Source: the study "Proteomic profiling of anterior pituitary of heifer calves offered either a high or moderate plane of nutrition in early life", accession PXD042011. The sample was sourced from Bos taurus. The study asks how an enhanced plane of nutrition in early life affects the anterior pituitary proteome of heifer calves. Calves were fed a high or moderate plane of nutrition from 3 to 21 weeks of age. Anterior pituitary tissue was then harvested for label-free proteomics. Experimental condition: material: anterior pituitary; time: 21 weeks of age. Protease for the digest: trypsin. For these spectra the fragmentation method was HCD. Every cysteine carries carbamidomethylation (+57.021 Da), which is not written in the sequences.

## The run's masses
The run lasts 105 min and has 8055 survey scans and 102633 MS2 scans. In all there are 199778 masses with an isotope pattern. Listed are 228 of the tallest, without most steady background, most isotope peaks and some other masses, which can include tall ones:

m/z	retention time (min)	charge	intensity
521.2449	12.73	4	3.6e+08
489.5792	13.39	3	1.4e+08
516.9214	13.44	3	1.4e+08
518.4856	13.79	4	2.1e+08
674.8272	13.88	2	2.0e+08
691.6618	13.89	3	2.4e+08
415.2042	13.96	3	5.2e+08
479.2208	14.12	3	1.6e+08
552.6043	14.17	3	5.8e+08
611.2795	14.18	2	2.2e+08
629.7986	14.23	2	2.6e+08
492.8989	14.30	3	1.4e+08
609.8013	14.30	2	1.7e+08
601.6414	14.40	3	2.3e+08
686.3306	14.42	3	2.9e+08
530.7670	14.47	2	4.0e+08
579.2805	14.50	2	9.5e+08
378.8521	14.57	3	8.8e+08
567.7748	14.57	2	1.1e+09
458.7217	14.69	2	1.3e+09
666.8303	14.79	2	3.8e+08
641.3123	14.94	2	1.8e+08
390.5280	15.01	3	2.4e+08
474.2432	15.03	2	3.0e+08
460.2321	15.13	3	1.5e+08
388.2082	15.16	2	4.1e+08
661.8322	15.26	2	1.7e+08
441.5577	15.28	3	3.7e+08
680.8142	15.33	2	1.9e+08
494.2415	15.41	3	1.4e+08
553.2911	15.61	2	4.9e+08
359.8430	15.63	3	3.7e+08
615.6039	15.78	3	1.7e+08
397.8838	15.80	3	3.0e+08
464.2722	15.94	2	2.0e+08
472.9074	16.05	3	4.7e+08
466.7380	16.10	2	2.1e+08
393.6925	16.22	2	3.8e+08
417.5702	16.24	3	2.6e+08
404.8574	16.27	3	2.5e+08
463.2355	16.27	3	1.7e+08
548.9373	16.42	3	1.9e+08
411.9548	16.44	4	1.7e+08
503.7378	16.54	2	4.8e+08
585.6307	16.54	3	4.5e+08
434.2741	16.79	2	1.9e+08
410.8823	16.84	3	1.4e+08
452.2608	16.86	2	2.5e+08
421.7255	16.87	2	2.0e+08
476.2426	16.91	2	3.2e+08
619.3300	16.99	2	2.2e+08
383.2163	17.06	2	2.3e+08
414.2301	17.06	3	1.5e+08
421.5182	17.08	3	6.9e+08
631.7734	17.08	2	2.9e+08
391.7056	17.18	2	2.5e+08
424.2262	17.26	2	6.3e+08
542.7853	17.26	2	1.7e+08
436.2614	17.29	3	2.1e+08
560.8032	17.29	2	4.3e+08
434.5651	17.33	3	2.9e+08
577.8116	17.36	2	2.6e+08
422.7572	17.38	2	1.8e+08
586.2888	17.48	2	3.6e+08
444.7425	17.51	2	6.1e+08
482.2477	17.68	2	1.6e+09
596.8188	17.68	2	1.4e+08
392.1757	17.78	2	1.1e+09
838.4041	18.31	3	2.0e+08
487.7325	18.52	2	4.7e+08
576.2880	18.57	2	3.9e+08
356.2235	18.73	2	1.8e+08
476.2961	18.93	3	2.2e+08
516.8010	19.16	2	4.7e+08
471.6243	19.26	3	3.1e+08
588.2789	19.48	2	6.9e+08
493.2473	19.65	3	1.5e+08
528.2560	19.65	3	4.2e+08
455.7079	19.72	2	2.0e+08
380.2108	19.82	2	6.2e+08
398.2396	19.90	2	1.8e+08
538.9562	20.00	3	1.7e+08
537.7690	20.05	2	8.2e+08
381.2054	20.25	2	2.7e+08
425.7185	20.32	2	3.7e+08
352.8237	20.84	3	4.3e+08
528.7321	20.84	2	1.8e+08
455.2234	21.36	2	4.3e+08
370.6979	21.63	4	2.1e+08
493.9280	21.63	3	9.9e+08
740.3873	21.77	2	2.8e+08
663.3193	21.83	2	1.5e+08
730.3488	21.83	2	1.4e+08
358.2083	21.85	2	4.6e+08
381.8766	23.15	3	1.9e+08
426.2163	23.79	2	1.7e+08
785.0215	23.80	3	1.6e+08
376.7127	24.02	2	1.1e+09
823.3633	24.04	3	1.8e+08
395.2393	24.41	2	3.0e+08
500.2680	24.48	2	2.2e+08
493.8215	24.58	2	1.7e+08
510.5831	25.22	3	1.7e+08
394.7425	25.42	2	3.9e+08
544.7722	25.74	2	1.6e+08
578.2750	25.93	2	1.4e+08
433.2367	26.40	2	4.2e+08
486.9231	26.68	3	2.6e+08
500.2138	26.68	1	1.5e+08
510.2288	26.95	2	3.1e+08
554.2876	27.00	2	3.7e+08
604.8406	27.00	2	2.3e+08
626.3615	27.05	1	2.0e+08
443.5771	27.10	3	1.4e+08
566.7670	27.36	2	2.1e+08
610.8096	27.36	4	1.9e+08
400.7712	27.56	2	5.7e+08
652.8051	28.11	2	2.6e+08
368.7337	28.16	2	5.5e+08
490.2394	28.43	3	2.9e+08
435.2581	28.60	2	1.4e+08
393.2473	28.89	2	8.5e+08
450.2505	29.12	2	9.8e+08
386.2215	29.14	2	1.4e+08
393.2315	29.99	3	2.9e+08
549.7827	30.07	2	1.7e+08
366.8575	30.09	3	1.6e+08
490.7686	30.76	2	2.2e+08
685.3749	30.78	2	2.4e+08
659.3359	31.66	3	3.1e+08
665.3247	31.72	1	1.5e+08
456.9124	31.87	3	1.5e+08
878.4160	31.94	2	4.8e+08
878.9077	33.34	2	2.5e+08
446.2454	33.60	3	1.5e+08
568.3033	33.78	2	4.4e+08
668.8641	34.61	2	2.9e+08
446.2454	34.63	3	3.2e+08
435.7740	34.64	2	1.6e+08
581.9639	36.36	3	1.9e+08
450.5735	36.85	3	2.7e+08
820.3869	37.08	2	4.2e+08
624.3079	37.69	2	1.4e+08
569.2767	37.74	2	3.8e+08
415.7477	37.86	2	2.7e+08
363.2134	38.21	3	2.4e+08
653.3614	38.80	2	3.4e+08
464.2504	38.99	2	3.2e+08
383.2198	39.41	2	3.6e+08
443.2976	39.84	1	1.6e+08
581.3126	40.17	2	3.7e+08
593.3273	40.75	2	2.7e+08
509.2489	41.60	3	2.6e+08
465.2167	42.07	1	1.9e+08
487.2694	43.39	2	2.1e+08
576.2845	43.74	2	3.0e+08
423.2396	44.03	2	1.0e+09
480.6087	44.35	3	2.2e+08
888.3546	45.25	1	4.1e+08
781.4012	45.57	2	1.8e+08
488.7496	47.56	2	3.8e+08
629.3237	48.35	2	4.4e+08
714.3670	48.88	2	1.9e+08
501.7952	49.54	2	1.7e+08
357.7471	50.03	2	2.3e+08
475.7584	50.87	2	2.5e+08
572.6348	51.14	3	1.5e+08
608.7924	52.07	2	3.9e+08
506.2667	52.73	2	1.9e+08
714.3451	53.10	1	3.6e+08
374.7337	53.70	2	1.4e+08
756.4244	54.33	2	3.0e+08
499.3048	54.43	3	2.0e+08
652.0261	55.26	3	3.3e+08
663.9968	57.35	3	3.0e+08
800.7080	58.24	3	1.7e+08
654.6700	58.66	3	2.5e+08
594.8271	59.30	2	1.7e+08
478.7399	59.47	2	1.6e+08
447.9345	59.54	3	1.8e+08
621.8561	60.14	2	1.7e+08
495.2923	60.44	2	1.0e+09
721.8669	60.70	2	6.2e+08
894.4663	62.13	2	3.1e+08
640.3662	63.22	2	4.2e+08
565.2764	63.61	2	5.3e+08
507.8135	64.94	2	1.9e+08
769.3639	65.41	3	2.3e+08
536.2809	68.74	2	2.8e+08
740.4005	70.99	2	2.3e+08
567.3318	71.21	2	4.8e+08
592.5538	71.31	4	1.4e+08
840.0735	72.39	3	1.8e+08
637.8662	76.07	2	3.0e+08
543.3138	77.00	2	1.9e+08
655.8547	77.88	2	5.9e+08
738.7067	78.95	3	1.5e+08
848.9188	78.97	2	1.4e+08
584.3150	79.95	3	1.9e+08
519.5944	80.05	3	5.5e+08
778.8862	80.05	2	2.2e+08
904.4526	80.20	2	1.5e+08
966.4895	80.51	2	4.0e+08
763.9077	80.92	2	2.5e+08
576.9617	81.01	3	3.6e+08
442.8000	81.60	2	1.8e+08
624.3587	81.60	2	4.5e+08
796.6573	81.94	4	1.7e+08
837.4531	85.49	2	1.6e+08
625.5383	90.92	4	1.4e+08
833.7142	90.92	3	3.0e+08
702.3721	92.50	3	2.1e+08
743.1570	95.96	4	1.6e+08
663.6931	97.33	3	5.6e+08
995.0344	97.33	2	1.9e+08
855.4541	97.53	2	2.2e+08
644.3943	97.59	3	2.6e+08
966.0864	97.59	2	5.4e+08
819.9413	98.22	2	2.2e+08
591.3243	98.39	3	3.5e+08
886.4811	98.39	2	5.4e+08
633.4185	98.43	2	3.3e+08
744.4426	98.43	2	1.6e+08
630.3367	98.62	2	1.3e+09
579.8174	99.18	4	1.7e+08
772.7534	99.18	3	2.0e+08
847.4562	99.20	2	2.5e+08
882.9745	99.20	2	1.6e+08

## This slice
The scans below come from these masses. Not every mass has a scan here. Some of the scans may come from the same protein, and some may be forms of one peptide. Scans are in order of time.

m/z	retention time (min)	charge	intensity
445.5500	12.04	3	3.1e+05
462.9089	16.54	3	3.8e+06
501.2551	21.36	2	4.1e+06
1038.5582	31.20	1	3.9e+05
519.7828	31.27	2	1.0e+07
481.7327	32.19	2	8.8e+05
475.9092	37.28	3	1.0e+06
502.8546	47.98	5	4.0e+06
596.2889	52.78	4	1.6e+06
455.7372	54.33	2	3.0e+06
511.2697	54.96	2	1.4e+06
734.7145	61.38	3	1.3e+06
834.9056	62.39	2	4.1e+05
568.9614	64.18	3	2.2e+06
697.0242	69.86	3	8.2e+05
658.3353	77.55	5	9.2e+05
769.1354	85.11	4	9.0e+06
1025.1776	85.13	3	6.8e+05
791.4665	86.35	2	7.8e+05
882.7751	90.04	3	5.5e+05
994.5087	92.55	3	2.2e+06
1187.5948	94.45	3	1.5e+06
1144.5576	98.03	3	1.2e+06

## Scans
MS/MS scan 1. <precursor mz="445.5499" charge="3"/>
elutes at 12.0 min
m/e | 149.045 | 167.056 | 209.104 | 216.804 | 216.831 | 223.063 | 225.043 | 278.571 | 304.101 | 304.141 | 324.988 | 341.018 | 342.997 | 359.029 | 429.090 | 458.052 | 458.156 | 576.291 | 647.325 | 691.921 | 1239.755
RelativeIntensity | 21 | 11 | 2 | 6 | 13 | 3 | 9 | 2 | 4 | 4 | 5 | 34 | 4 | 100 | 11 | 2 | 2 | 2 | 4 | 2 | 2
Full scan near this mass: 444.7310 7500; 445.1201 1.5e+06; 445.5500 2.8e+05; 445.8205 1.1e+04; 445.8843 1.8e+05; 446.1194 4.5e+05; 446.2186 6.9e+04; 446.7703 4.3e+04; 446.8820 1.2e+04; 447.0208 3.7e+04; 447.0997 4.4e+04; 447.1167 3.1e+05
Matched peaks: {"576.291": "y4", "647.325": "y5"}
Sequence: HGTAPSHAHTYR
Probability correct: 0.60

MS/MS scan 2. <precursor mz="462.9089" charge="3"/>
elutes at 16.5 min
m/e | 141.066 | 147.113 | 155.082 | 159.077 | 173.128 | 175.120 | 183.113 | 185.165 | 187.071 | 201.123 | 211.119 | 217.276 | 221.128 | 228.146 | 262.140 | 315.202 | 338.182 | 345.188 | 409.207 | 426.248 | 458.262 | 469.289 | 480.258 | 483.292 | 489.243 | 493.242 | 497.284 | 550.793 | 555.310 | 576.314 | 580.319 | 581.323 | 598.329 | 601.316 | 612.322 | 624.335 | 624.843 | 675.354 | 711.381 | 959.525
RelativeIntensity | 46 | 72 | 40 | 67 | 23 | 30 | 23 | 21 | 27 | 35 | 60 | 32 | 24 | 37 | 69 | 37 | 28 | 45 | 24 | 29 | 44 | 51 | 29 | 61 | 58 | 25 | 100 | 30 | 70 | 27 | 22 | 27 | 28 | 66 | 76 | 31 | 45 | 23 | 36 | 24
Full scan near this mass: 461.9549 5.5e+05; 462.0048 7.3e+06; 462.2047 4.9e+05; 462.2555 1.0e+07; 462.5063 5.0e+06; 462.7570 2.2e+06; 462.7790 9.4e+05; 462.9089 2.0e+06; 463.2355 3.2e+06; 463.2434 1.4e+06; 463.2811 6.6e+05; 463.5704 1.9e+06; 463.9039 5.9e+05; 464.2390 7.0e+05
Matched peaks: {"147.113": "y1", "262.140": "y2", "480.258": "y8^2", "612.322": "y5"}
Sequence: QAEVTFVGHRDK
Probability correct: 0.99

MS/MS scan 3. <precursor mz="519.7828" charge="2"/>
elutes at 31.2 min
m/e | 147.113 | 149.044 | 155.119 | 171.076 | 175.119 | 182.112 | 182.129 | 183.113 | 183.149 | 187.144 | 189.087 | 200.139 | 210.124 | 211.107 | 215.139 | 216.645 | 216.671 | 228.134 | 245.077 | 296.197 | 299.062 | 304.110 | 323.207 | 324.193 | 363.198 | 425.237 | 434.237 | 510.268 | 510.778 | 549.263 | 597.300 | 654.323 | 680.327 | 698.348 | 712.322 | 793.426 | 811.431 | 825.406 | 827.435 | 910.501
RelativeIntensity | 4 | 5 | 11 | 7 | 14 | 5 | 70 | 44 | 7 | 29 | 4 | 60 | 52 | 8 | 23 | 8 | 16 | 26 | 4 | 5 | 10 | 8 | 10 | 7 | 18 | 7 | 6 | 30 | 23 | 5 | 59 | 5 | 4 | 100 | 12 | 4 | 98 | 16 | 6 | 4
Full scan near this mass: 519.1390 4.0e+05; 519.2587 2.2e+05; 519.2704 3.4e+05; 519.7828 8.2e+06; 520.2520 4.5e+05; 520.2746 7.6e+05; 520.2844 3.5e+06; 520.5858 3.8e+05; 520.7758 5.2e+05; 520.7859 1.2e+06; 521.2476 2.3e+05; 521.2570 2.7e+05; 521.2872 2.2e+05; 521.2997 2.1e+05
Matched peaks: {"171.076": "internal-TS-H2O", "175.119": "y1", "187.144": "internal-IT-CO", "189.087": "internal-TS", "200.139": "a2", "210.124": "b2-H2O", "211.107": "b2-NH3", "215.139": "internal-IT", "228.134": "b2", "323.207": "b3-H2O", "324.193": "b3-NH3", "363.198": "y3", "425.237": "b4-NH3", "510.268": "y4", "510.778": "p-H2O^2", "597.300": "y5", "698.348": "y6", "793.426": "y7-H2O", "811.431": "y7", "910.501": "y8"}
Sequence: QVITSFSTR
Probability correct: 0.99

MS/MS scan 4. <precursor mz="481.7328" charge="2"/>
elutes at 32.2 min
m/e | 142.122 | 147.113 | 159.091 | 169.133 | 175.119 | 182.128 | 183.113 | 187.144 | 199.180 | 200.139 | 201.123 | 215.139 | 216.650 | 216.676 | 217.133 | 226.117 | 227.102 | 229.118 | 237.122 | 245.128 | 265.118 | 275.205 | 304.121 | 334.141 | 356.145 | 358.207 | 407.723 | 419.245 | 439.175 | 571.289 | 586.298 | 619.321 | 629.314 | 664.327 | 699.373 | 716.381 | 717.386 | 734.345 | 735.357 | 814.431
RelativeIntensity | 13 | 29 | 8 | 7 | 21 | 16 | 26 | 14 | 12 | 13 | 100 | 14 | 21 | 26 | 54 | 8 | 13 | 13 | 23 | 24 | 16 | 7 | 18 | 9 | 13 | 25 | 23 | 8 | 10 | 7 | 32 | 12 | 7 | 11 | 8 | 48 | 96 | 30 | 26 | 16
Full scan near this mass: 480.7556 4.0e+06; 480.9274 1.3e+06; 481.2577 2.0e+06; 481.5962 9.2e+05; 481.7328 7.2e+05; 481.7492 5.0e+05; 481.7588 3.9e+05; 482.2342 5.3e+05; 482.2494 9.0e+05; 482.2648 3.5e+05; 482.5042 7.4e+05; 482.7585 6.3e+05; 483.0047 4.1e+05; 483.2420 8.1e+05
Matched peaks: {"147.113": "y1", "201.123": "a2", "229.118": "b2", "358.207": "y3", "619.321": "y5", "734.345": "y6"}
Sequence: DLDFNPNK
Probability correct: 0.98

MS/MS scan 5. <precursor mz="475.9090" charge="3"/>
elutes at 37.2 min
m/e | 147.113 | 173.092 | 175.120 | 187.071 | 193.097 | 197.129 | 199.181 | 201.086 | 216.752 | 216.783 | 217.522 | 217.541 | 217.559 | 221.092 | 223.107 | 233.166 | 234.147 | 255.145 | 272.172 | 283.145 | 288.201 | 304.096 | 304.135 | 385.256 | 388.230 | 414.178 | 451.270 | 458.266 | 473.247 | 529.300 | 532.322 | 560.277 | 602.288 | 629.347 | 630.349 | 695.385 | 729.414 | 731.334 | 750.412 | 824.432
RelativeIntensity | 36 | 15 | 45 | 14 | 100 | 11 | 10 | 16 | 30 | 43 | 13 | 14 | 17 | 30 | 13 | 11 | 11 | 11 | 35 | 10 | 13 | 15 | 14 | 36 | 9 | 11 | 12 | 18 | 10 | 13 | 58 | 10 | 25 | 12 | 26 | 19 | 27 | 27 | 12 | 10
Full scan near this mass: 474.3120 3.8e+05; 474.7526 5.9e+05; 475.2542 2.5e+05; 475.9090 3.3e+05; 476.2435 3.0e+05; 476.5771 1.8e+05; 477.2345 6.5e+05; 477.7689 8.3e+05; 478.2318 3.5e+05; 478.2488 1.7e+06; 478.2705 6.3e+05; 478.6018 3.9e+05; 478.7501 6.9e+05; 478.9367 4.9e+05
Matched peaks: {"175.120": "y1", "255.145": "y2-NH3", "272.172": "y2", "385.256": "y3", "473.247": "b4", "532.322": "y4", "602.288": "b5", "695.385": "y5", "731.334": "b6", "824.432": "y6"}
Sequence: SRQTEEYFLPR
Probability correct: 0.99

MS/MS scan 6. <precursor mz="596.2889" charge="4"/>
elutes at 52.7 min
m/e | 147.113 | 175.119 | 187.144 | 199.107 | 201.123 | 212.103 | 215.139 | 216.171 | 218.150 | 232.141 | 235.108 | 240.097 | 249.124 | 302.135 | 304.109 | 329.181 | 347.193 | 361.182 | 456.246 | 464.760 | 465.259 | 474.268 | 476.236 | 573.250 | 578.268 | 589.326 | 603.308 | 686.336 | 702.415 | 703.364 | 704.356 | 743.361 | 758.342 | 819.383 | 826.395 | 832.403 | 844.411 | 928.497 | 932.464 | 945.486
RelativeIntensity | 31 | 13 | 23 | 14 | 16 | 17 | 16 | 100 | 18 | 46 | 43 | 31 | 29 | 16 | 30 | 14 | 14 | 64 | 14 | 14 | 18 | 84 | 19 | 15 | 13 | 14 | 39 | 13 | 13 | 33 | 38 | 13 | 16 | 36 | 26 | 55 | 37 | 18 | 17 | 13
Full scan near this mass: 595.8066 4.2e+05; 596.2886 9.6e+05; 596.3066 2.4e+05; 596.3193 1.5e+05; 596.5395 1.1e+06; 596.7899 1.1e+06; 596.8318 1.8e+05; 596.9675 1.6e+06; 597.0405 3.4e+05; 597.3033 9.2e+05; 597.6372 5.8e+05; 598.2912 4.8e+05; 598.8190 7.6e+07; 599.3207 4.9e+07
Matched peaks: {"175.119": "y1", "232.141": "y2", "240.097": "b2-NH3", "361.182": "y3", "474.268": "y4", "603.308": "y5", "704.356": "y6", "758.342": "b7-H2O", "819.383": "y7", "932.464": "y8"}
Sequence: QQFSGIDEHGHLTIDTELEGR
Probability correct: 0.90
Further peaks fit a co-eluting peptide: KVDDDLGTIENLEEAK (3+), giving y1 147.113, y2 218.150, y3 347.193, y4 476.236, b5 573.250, b6 686.336, y6 703.364, y7 832.403, y8 945.486

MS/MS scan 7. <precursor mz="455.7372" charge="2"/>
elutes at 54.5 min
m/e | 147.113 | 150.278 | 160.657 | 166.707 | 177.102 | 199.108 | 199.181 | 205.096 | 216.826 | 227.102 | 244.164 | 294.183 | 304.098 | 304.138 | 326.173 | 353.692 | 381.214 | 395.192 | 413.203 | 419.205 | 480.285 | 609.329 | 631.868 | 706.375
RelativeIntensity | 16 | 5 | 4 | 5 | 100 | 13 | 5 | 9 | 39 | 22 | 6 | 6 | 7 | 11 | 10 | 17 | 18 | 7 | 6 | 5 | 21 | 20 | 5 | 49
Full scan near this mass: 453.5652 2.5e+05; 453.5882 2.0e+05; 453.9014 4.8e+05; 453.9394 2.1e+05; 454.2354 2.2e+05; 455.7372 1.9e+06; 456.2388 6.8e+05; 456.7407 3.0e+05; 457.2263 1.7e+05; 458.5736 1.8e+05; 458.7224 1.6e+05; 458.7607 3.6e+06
Matched peaks: {"147.113": "y1", "177.102": "a2", "199.108": "internal-PE-CO", "205.096": "b2", "227.102": "internal-PE", "294.183": "y2", "326.173": "internal-PEV", "353.692": "y6^2", "381.214": "y3", "413.203": "internal-PEVS", "480.285": "y4", "609.329": "y5", "706.375": "y6"}
Sequence: GFPEVSFK
Probability correct: 0.99

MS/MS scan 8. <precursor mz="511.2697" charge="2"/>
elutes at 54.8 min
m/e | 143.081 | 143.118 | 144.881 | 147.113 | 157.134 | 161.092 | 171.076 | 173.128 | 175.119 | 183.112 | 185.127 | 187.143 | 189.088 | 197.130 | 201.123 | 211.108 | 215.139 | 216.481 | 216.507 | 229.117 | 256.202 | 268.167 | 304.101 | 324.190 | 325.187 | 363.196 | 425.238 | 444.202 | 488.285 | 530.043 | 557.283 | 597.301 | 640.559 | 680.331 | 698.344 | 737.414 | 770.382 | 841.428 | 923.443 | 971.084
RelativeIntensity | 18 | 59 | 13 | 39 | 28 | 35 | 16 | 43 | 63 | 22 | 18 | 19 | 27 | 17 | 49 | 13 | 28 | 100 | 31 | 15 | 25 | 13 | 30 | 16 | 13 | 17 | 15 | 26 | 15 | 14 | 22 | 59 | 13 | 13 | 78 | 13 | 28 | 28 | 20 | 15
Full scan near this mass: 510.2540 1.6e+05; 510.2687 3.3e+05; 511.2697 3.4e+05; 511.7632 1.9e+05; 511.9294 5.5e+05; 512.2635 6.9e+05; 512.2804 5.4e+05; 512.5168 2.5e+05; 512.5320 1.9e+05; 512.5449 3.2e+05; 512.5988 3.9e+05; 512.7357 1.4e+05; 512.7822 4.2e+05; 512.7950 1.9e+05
Relative to scan 3, this peptide measures about 17.03 Da lighter. Recurring here: scan 3's y1, y3, y5 and y6. Shifted by that mass: that scan's b2 to 211.108.
Matched peaks: {"175.119": "y1", "183.112": "a2", "211.108": "b2", "324.190": "b3", "363.196": "y3", "425.238": "b4", "597.301": "y5", "680.331": "y6-H2O", "698.344": "y6"}
Sequence: (-17.03)-QVITSFSTR
Probability correct: 0.99

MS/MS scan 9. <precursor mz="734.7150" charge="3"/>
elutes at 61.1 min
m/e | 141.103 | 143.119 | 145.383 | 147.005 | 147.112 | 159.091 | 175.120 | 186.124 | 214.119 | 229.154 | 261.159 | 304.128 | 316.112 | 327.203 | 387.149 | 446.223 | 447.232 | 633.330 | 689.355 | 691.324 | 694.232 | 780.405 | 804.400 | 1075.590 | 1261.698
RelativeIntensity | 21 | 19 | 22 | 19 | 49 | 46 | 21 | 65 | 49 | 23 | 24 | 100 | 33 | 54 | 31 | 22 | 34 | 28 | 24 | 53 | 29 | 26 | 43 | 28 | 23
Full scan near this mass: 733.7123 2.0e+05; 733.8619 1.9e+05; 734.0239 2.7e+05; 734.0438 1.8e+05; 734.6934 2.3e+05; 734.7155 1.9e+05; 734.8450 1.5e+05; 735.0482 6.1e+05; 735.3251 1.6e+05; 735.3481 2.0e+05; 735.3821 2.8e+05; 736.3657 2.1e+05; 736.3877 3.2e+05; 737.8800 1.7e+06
Matched peaks: {"147.112": "y1", "159.091": "immonium W", "186.124": "a2", "214.119": "b2", "327.203": "b3", "387.149": "internal-SPSD", "446.223": "y4", "691.324": "y7", "804.400": "y8", "1075.590": "b10"}
Sequence: NVLLHQAGEIWHISASPSDK
Probability correct: 0.90

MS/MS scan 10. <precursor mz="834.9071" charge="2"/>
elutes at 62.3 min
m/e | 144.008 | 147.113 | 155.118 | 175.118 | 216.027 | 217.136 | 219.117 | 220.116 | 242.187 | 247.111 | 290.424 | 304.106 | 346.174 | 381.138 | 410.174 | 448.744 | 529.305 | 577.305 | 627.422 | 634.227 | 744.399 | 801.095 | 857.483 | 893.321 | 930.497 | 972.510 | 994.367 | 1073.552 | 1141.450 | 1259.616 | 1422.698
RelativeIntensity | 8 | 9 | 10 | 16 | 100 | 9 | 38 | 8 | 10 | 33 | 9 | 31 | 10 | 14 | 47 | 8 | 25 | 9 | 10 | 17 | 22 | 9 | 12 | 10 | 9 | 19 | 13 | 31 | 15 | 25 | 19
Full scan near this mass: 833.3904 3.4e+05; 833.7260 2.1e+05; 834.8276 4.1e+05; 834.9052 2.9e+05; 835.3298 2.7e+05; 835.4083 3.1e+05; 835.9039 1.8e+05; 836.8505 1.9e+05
Matched peaks: {"175.118": "y1", "219.117": "a2", "247.111": "b2", "346.174": "b3-CH4SO", "410.174": "b3", "529.305": "y5", "744.399": "y7", "857.483": "y8", "972.510": "y9", "1073.552": "y10", "1422.698": "y12"}
Sequence: M(+15.99)VYWTDISQPSIGR
Probability correct: 0.99

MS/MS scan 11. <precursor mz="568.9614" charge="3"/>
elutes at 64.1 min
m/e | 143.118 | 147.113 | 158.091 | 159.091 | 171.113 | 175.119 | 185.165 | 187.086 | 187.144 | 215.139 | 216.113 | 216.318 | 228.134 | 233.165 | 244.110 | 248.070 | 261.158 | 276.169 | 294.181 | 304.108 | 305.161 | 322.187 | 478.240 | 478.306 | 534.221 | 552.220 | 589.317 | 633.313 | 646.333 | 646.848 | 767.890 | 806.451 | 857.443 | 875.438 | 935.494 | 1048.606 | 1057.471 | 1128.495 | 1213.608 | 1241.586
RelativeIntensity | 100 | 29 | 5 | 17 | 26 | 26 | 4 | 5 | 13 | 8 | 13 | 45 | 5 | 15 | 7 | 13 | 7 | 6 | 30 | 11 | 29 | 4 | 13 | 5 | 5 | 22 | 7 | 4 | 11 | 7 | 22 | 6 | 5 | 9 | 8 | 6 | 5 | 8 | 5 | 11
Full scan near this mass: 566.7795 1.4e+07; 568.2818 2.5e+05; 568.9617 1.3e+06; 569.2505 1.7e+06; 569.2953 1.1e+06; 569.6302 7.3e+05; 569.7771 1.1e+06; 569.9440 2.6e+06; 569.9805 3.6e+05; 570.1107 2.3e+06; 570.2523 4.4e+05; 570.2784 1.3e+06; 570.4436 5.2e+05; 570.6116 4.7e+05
Matched peaks: {"143.118": "a2", "147.113": "y1", "159.091": "immonium W", "171.113": "b2", "216.113": "internal-GW-CO", "228.134": "b3", "233.165": "internal-IF-CO", "244.110": "internal-GW", "261.158": "internal-IF", "276.169": "y2-H2O", "294.181": "y2", "478.306": "y4", "589.317": "y10^2", "646.333": "y11^2", "767.890": "y13^2", "806.451": "y7", "935.494": "y8"}
Sequence: AVGWNELEGRDAIFK
Probability correct: 0.99

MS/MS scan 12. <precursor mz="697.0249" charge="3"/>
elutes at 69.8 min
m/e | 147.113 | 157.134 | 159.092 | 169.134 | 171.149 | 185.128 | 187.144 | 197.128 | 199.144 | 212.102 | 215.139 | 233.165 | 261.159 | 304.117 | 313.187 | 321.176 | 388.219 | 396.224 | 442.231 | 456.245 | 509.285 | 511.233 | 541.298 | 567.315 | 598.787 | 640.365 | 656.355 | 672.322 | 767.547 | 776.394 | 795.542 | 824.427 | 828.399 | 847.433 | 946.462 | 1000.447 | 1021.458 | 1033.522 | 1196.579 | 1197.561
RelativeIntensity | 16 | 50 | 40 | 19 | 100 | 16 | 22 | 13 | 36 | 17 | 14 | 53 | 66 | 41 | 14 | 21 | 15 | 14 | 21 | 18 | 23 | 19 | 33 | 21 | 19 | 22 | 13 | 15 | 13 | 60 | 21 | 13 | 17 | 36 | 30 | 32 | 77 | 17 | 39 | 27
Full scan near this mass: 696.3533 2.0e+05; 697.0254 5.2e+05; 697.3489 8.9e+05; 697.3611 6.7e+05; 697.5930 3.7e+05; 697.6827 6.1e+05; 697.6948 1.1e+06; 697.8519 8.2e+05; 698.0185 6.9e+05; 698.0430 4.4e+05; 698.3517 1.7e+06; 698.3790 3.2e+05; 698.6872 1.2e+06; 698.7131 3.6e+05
Matched peaks: {"147.113": "y1", "159.092": "immonium W", "313.187": "y3-H2O", "388.219": "y4", "442.231": "b5", "541.298": "b6", "640.365": "b7", "776.394": "y7", "824.427": "y15^2", "847.433": "y8", "1033.522": "y10"}
Sequence: PSSAVVVTWESVAPYQGPSK
Probability correct: 0.90

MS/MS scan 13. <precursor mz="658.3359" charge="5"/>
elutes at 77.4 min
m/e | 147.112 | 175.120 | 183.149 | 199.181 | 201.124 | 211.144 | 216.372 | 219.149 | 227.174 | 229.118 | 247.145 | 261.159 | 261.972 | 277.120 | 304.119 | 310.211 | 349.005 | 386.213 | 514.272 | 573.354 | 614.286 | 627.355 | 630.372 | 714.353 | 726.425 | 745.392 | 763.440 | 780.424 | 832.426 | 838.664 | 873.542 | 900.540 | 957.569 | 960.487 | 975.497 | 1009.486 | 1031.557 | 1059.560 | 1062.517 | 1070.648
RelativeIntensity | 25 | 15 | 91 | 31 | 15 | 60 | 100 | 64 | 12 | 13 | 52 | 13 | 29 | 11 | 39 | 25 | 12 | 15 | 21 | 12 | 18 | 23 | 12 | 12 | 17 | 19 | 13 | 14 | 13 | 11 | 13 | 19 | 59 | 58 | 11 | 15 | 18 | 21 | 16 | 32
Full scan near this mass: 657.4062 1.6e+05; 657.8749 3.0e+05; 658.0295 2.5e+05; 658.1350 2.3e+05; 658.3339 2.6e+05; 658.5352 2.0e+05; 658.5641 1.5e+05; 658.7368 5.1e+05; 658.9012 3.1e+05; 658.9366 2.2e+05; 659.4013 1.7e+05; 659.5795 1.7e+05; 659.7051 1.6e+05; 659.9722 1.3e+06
Matched peaks: {"175.120": "y1", "310.211": "internal-VPI", "573.354": "b5", "614.286": "y5", "630.372": "b6", "714.353": "y12^2", "745.392": "b7", "832.426": "b8", "960.487": "b9", "975.497": "y8", "1009.486": "y17^2", "1059.560": "b10", "1062.517": "y9"}
Sequence: GRIFVGDSQVPIVFENTDLHSYVVMNHGR via the M+1 peak
Probability correct: 0.90

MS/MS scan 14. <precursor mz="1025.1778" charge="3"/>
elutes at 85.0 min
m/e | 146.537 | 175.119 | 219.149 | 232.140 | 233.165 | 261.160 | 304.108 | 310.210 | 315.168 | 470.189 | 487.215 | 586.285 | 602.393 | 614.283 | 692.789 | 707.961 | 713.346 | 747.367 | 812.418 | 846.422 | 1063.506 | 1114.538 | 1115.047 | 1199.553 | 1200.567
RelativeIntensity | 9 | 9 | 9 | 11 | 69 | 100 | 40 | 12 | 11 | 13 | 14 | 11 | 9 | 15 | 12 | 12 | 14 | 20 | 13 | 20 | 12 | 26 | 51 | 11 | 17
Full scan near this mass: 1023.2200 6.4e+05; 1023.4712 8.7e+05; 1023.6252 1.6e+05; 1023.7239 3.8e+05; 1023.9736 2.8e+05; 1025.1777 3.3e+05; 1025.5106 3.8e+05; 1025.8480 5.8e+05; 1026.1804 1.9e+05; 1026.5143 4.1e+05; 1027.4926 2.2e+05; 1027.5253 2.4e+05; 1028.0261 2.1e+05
Matched peaks: {"175.119": "y1", "232.140": "y2", "233.165": "a2", "261.160": "b2", "310.210": "internal-VPI", "315.168": "internal-SQV", "614.283": "y5", "713.346": "y6", "747.367": "b7", "812.418": "y7", "846.422": "b8", "1114.538": "y19^2", "1115.047": "y19^2 isotope", "1199.553": "y10"}
Sequence: IFVGDSQVPIVFENTDLHSYVVMNHGR
Probability correct: 0.90

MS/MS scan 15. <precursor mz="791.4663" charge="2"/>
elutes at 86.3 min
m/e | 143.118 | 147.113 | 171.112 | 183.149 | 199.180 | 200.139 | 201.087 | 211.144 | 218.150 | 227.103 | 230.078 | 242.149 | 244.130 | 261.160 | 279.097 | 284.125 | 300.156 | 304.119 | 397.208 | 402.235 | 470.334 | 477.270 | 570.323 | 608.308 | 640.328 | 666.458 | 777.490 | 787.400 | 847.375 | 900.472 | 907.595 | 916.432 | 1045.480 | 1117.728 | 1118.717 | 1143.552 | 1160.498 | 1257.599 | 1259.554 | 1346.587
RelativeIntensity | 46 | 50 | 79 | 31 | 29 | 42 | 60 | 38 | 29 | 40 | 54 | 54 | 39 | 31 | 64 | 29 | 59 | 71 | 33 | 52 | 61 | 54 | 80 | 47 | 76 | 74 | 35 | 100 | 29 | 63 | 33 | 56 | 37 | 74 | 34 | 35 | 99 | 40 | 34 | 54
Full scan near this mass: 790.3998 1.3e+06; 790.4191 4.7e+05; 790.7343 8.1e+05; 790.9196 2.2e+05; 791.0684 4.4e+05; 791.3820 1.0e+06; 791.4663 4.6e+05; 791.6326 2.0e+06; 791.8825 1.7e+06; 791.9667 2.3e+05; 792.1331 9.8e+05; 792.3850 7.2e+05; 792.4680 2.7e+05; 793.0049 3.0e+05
Matched peaks: {"147.113": "y1", "279.097": "b2", "470.334": "y4", "666.458": "y6", "777.490": "y7-NH3", "907.595": "y8", "1117.728": "y10"}
Sequence: YDVSPIIQPVPILK
Probability correct: 0.90

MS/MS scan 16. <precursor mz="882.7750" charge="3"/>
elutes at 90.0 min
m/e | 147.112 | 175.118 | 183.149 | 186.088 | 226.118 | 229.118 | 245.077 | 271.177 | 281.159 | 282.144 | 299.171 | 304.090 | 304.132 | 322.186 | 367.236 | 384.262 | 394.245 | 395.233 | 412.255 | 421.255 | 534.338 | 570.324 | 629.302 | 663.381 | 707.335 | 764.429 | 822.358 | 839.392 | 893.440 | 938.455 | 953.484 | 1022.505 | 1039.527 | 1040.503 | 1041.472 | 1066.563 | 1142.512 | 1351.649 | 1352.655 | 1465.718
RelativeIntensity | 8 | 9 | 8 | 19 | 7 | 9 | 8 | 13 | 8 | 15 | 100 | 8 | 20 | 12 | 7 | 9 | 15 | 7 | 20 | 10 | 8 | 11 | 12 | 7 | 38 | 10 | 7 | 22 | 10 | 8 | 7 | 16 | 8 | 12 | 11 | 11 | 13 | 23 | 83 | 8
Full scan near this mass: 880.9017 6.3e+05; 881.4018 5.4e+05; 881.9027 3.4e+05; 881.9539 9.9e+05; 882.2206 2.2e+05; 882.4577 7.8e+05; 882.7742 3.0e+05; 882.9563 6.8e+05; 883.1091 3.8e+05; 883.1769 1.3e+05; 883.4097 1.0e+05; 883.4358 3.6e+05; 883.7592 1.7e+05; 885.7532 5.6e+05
Matched peaks: {"175.118": "y1", "322.186": "y2", "421.255": "y3", "534.338": "y4", "629.302": "b5", "663.381": "y5", "764.429": "y6", "953.484": "b8", "1022.505": "y8", "1066.563": "b9"}
Sequence: FPQQQPQVIDVDEVEETEIVFR via the M+1 peak
Probability correct: 0.90

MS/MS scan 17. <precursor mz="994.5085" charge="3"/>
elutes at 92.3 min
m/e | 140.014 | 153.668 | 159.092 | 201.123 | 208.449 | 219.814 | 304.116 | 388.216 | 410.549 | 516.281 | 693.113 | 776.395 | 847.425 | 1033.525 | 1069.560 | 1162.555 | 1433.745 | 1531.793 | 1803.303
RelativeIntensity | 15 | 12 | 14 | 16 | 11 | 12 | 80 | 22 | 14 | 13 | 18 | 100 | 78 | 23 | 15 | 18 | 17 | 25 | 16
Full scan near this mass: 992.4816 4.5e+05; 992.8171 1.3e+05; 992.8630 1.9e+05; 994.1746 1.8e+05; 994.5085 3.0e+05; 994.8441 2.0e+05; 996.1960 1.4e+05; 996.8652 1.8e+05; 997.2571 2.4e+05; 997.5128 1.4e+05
Matched peaks: {"159.092": "immonium W", "201.123": "internal-VT", "388.216": "y4", "516.281": "y5", "776.395": "y7", "847.425": "y8", "1033.525": "y10", "1162.555": "y11", "1531.793": "b15"}
Sequence: GFPEVSFKPSSAVVVTWESVAPYQGPSK via the M+1 peak
Probability correct: 0.90

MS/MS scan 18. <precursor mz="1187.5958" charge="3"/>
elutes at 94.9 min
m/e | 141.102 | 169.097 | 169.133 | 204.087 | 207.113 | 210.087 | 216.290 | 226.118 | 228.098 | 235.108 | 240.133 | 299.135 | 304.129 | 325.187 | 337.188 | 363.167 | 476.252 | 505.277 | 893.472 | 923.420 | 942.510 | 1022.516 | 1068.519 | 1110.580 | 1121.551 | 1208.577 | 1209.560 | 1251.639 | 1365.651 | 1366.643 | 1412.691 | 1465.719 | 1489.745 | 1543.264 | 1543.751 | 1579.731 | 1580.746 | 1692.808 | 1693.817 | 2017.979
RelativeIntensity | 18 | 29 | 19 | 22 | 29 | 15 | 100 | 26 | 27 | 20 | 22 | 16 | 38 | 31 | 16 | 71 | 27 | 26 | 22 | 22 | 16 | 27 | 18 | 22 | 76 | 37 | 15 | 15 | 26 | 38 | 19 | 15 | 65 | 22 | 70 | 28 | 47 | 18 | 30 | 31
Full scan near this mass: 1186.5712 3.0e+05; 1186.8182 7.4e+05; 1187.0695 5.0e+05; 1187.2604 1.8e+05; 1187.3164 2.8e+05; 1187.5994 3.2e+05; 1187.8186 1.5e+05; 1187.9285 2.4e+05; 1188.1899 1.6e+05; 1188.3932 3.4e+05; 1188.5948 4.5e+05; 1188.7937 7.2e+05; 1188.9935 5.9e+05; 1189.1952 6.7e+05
Matched peaks: {"207.113": "a2", "235.108": "b2", "325.187": "internal-PQV", "363.167": "b3", "476.252": "b4", "893.472": "y7", "1022.516": "y8", "1365.651": "y11", "1366.643": "y11 isotope", "1465.719": "y24^2", "1543.751": "b13", "1579.731": "y13", "1580.746": "y13 isotope", "1692.808": "y14", "1693.817": "y14 isotope"}
Sequence: SFQLPGERFPQQQPQVIDVDEVEETEIVFR via the M+1 peak
Probability correct: 0.90

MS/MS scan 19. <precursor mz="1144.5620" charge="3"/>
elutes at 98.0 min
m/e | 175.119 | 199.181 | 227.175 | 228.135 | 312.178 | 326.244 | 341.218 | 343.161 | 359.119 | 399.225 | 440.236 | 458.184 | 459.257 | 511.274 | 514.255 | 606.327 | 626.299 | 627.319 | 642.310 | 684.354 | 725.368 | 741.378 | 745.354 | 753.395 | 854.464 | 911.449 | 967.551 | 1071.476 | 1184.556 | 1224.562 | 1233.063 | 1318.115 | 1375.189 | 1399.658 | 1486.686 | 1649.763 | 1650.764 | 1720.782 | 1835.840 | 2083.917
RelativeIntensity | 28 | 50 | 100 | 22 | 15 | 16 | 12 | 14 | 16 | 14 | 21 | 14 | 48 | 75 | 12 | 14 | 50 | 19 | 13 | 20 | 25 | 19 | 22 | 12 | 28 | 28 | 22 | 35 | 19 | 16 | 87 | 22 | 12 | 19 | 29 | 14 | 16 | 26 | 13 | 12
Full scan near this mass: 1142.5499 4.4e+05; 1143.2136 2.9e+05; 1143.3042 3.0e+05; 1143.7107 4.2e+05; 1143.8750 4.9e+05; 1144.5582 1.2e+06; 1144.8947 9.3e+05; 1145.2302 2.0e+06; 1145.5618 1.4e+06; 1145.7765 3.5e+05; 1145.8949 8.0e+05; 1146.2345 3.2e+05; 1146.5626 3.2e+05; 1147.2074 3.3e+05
Matched peaks: {"175.119": "y1", "199.181": "a2", "227.175": "b2", "228.135": "internal-VQ", "312.178": "y2", "326.244": "b3", "341.218": "internal-LVQ", "343.161": "internal-VQD", "359.119": "internal-QDD", "399.225": "internal-DLGL", "440.236": "y4", "511.274": "y5", "626.299": "y6", "684.354": "b6", "725.368": "y7", "854.464": "b8", "911.449": "y8", "967.551": "b9", "1071.476": "y9", "1184.556": "y10", "1224.562": "y22-NH3^2", "1233.063": "y22^2", "1318.115": "y24^2", "1399.658": "y12", "1486.686": "y13", "1649.763": "y14", "1650.764": "y14 isotope", "1720.782": "y15", "2083.917": "y18"}
Sequence: ILVQDDLGLPNGLTFDAYSSQLCWVDAGAHR
Probability correct: 0.99

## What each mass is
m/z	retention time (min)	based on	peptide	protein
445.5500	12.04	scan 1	HGTAPSHAHTYR (uncertain)	NID1, if the peptide is right
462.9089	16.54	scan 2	QAEVTFVGHRDK	NID1
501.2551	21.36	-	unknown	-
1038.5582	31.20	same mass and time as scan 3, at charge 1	QVITSFSTR	NID1
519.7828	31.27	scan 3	QVITSFSTR	NID1
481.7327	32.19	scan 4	DLDFNPNK	EIPR1
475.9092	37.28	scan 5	SRQTEEYFLPR	NADSYN1
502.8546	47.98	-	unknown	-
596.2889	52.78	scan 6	QQFSGIDEHGHLTIDTELEGR	NID1
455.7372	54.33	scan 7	GFPEVSFK	NID1
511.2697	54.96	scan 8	(-17.03)-QVITSFSTR	NID1
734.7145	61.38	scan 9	NVLLHQAGEIWHISASPSDK	EIPR1
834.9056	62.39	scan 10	M(+15.99)VYWTDISQPSIGR	NID1
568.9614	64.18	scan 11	AVGWNELEGRDAIFK	PCBD1
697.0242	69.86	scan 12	PSSAVVVTWESVAPYQGPSK	NID1
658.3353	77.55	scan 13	GRIFVGDSQVPIVFENTDLHSYVVMNHGR via the M+1 peak	NID1
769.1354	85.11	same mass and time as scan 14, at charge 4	IFVGDSQVPIVFENTDLHSYVVMNHGR	NID1
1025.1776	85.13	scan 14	IFVGDSQVPIVFENTDLHSYVVMNHGR	NID1
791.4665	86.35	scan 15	YDVSPIIQPVPILK	USP8
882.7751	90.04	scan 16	FPQQQPQVIDVDEVEETEIVFR via the M+1 peak	NID1
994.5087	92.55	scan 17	GFPEVSFKPSSAVVVTWESVAPYQGPSK via the M+1 peak	NID1
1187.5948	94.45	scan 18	SFQLPGERFPQQQPQVIDVDEVEETEIVFR via the M+1 peak	NID1
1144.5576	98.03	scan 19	ILVQDDLGLPNGLTFDAYSSQLCWVDAGAHR	NID1

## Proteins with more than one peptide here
- Scans 2, 3, 6, 7, 8, 10, 12, 13, 14, 16, 17, 18 and 19: 12 peptides of Nidogen-1 (NID1, A6QNS6). These scans cover residues 141-168, 349-378, 437-465, 516-527, 532-552, 576-584, 985-998 and 1096-1126 of its 1241 residues. Scan 1 may belong here too.
- Scans 4 and 9: 2 peptides of EARP and GARP complex-interacting protein 1 (EIPR1, A0AAA9S5S6). These scans cover residues 58-77 and 233-240 of its 399 residues.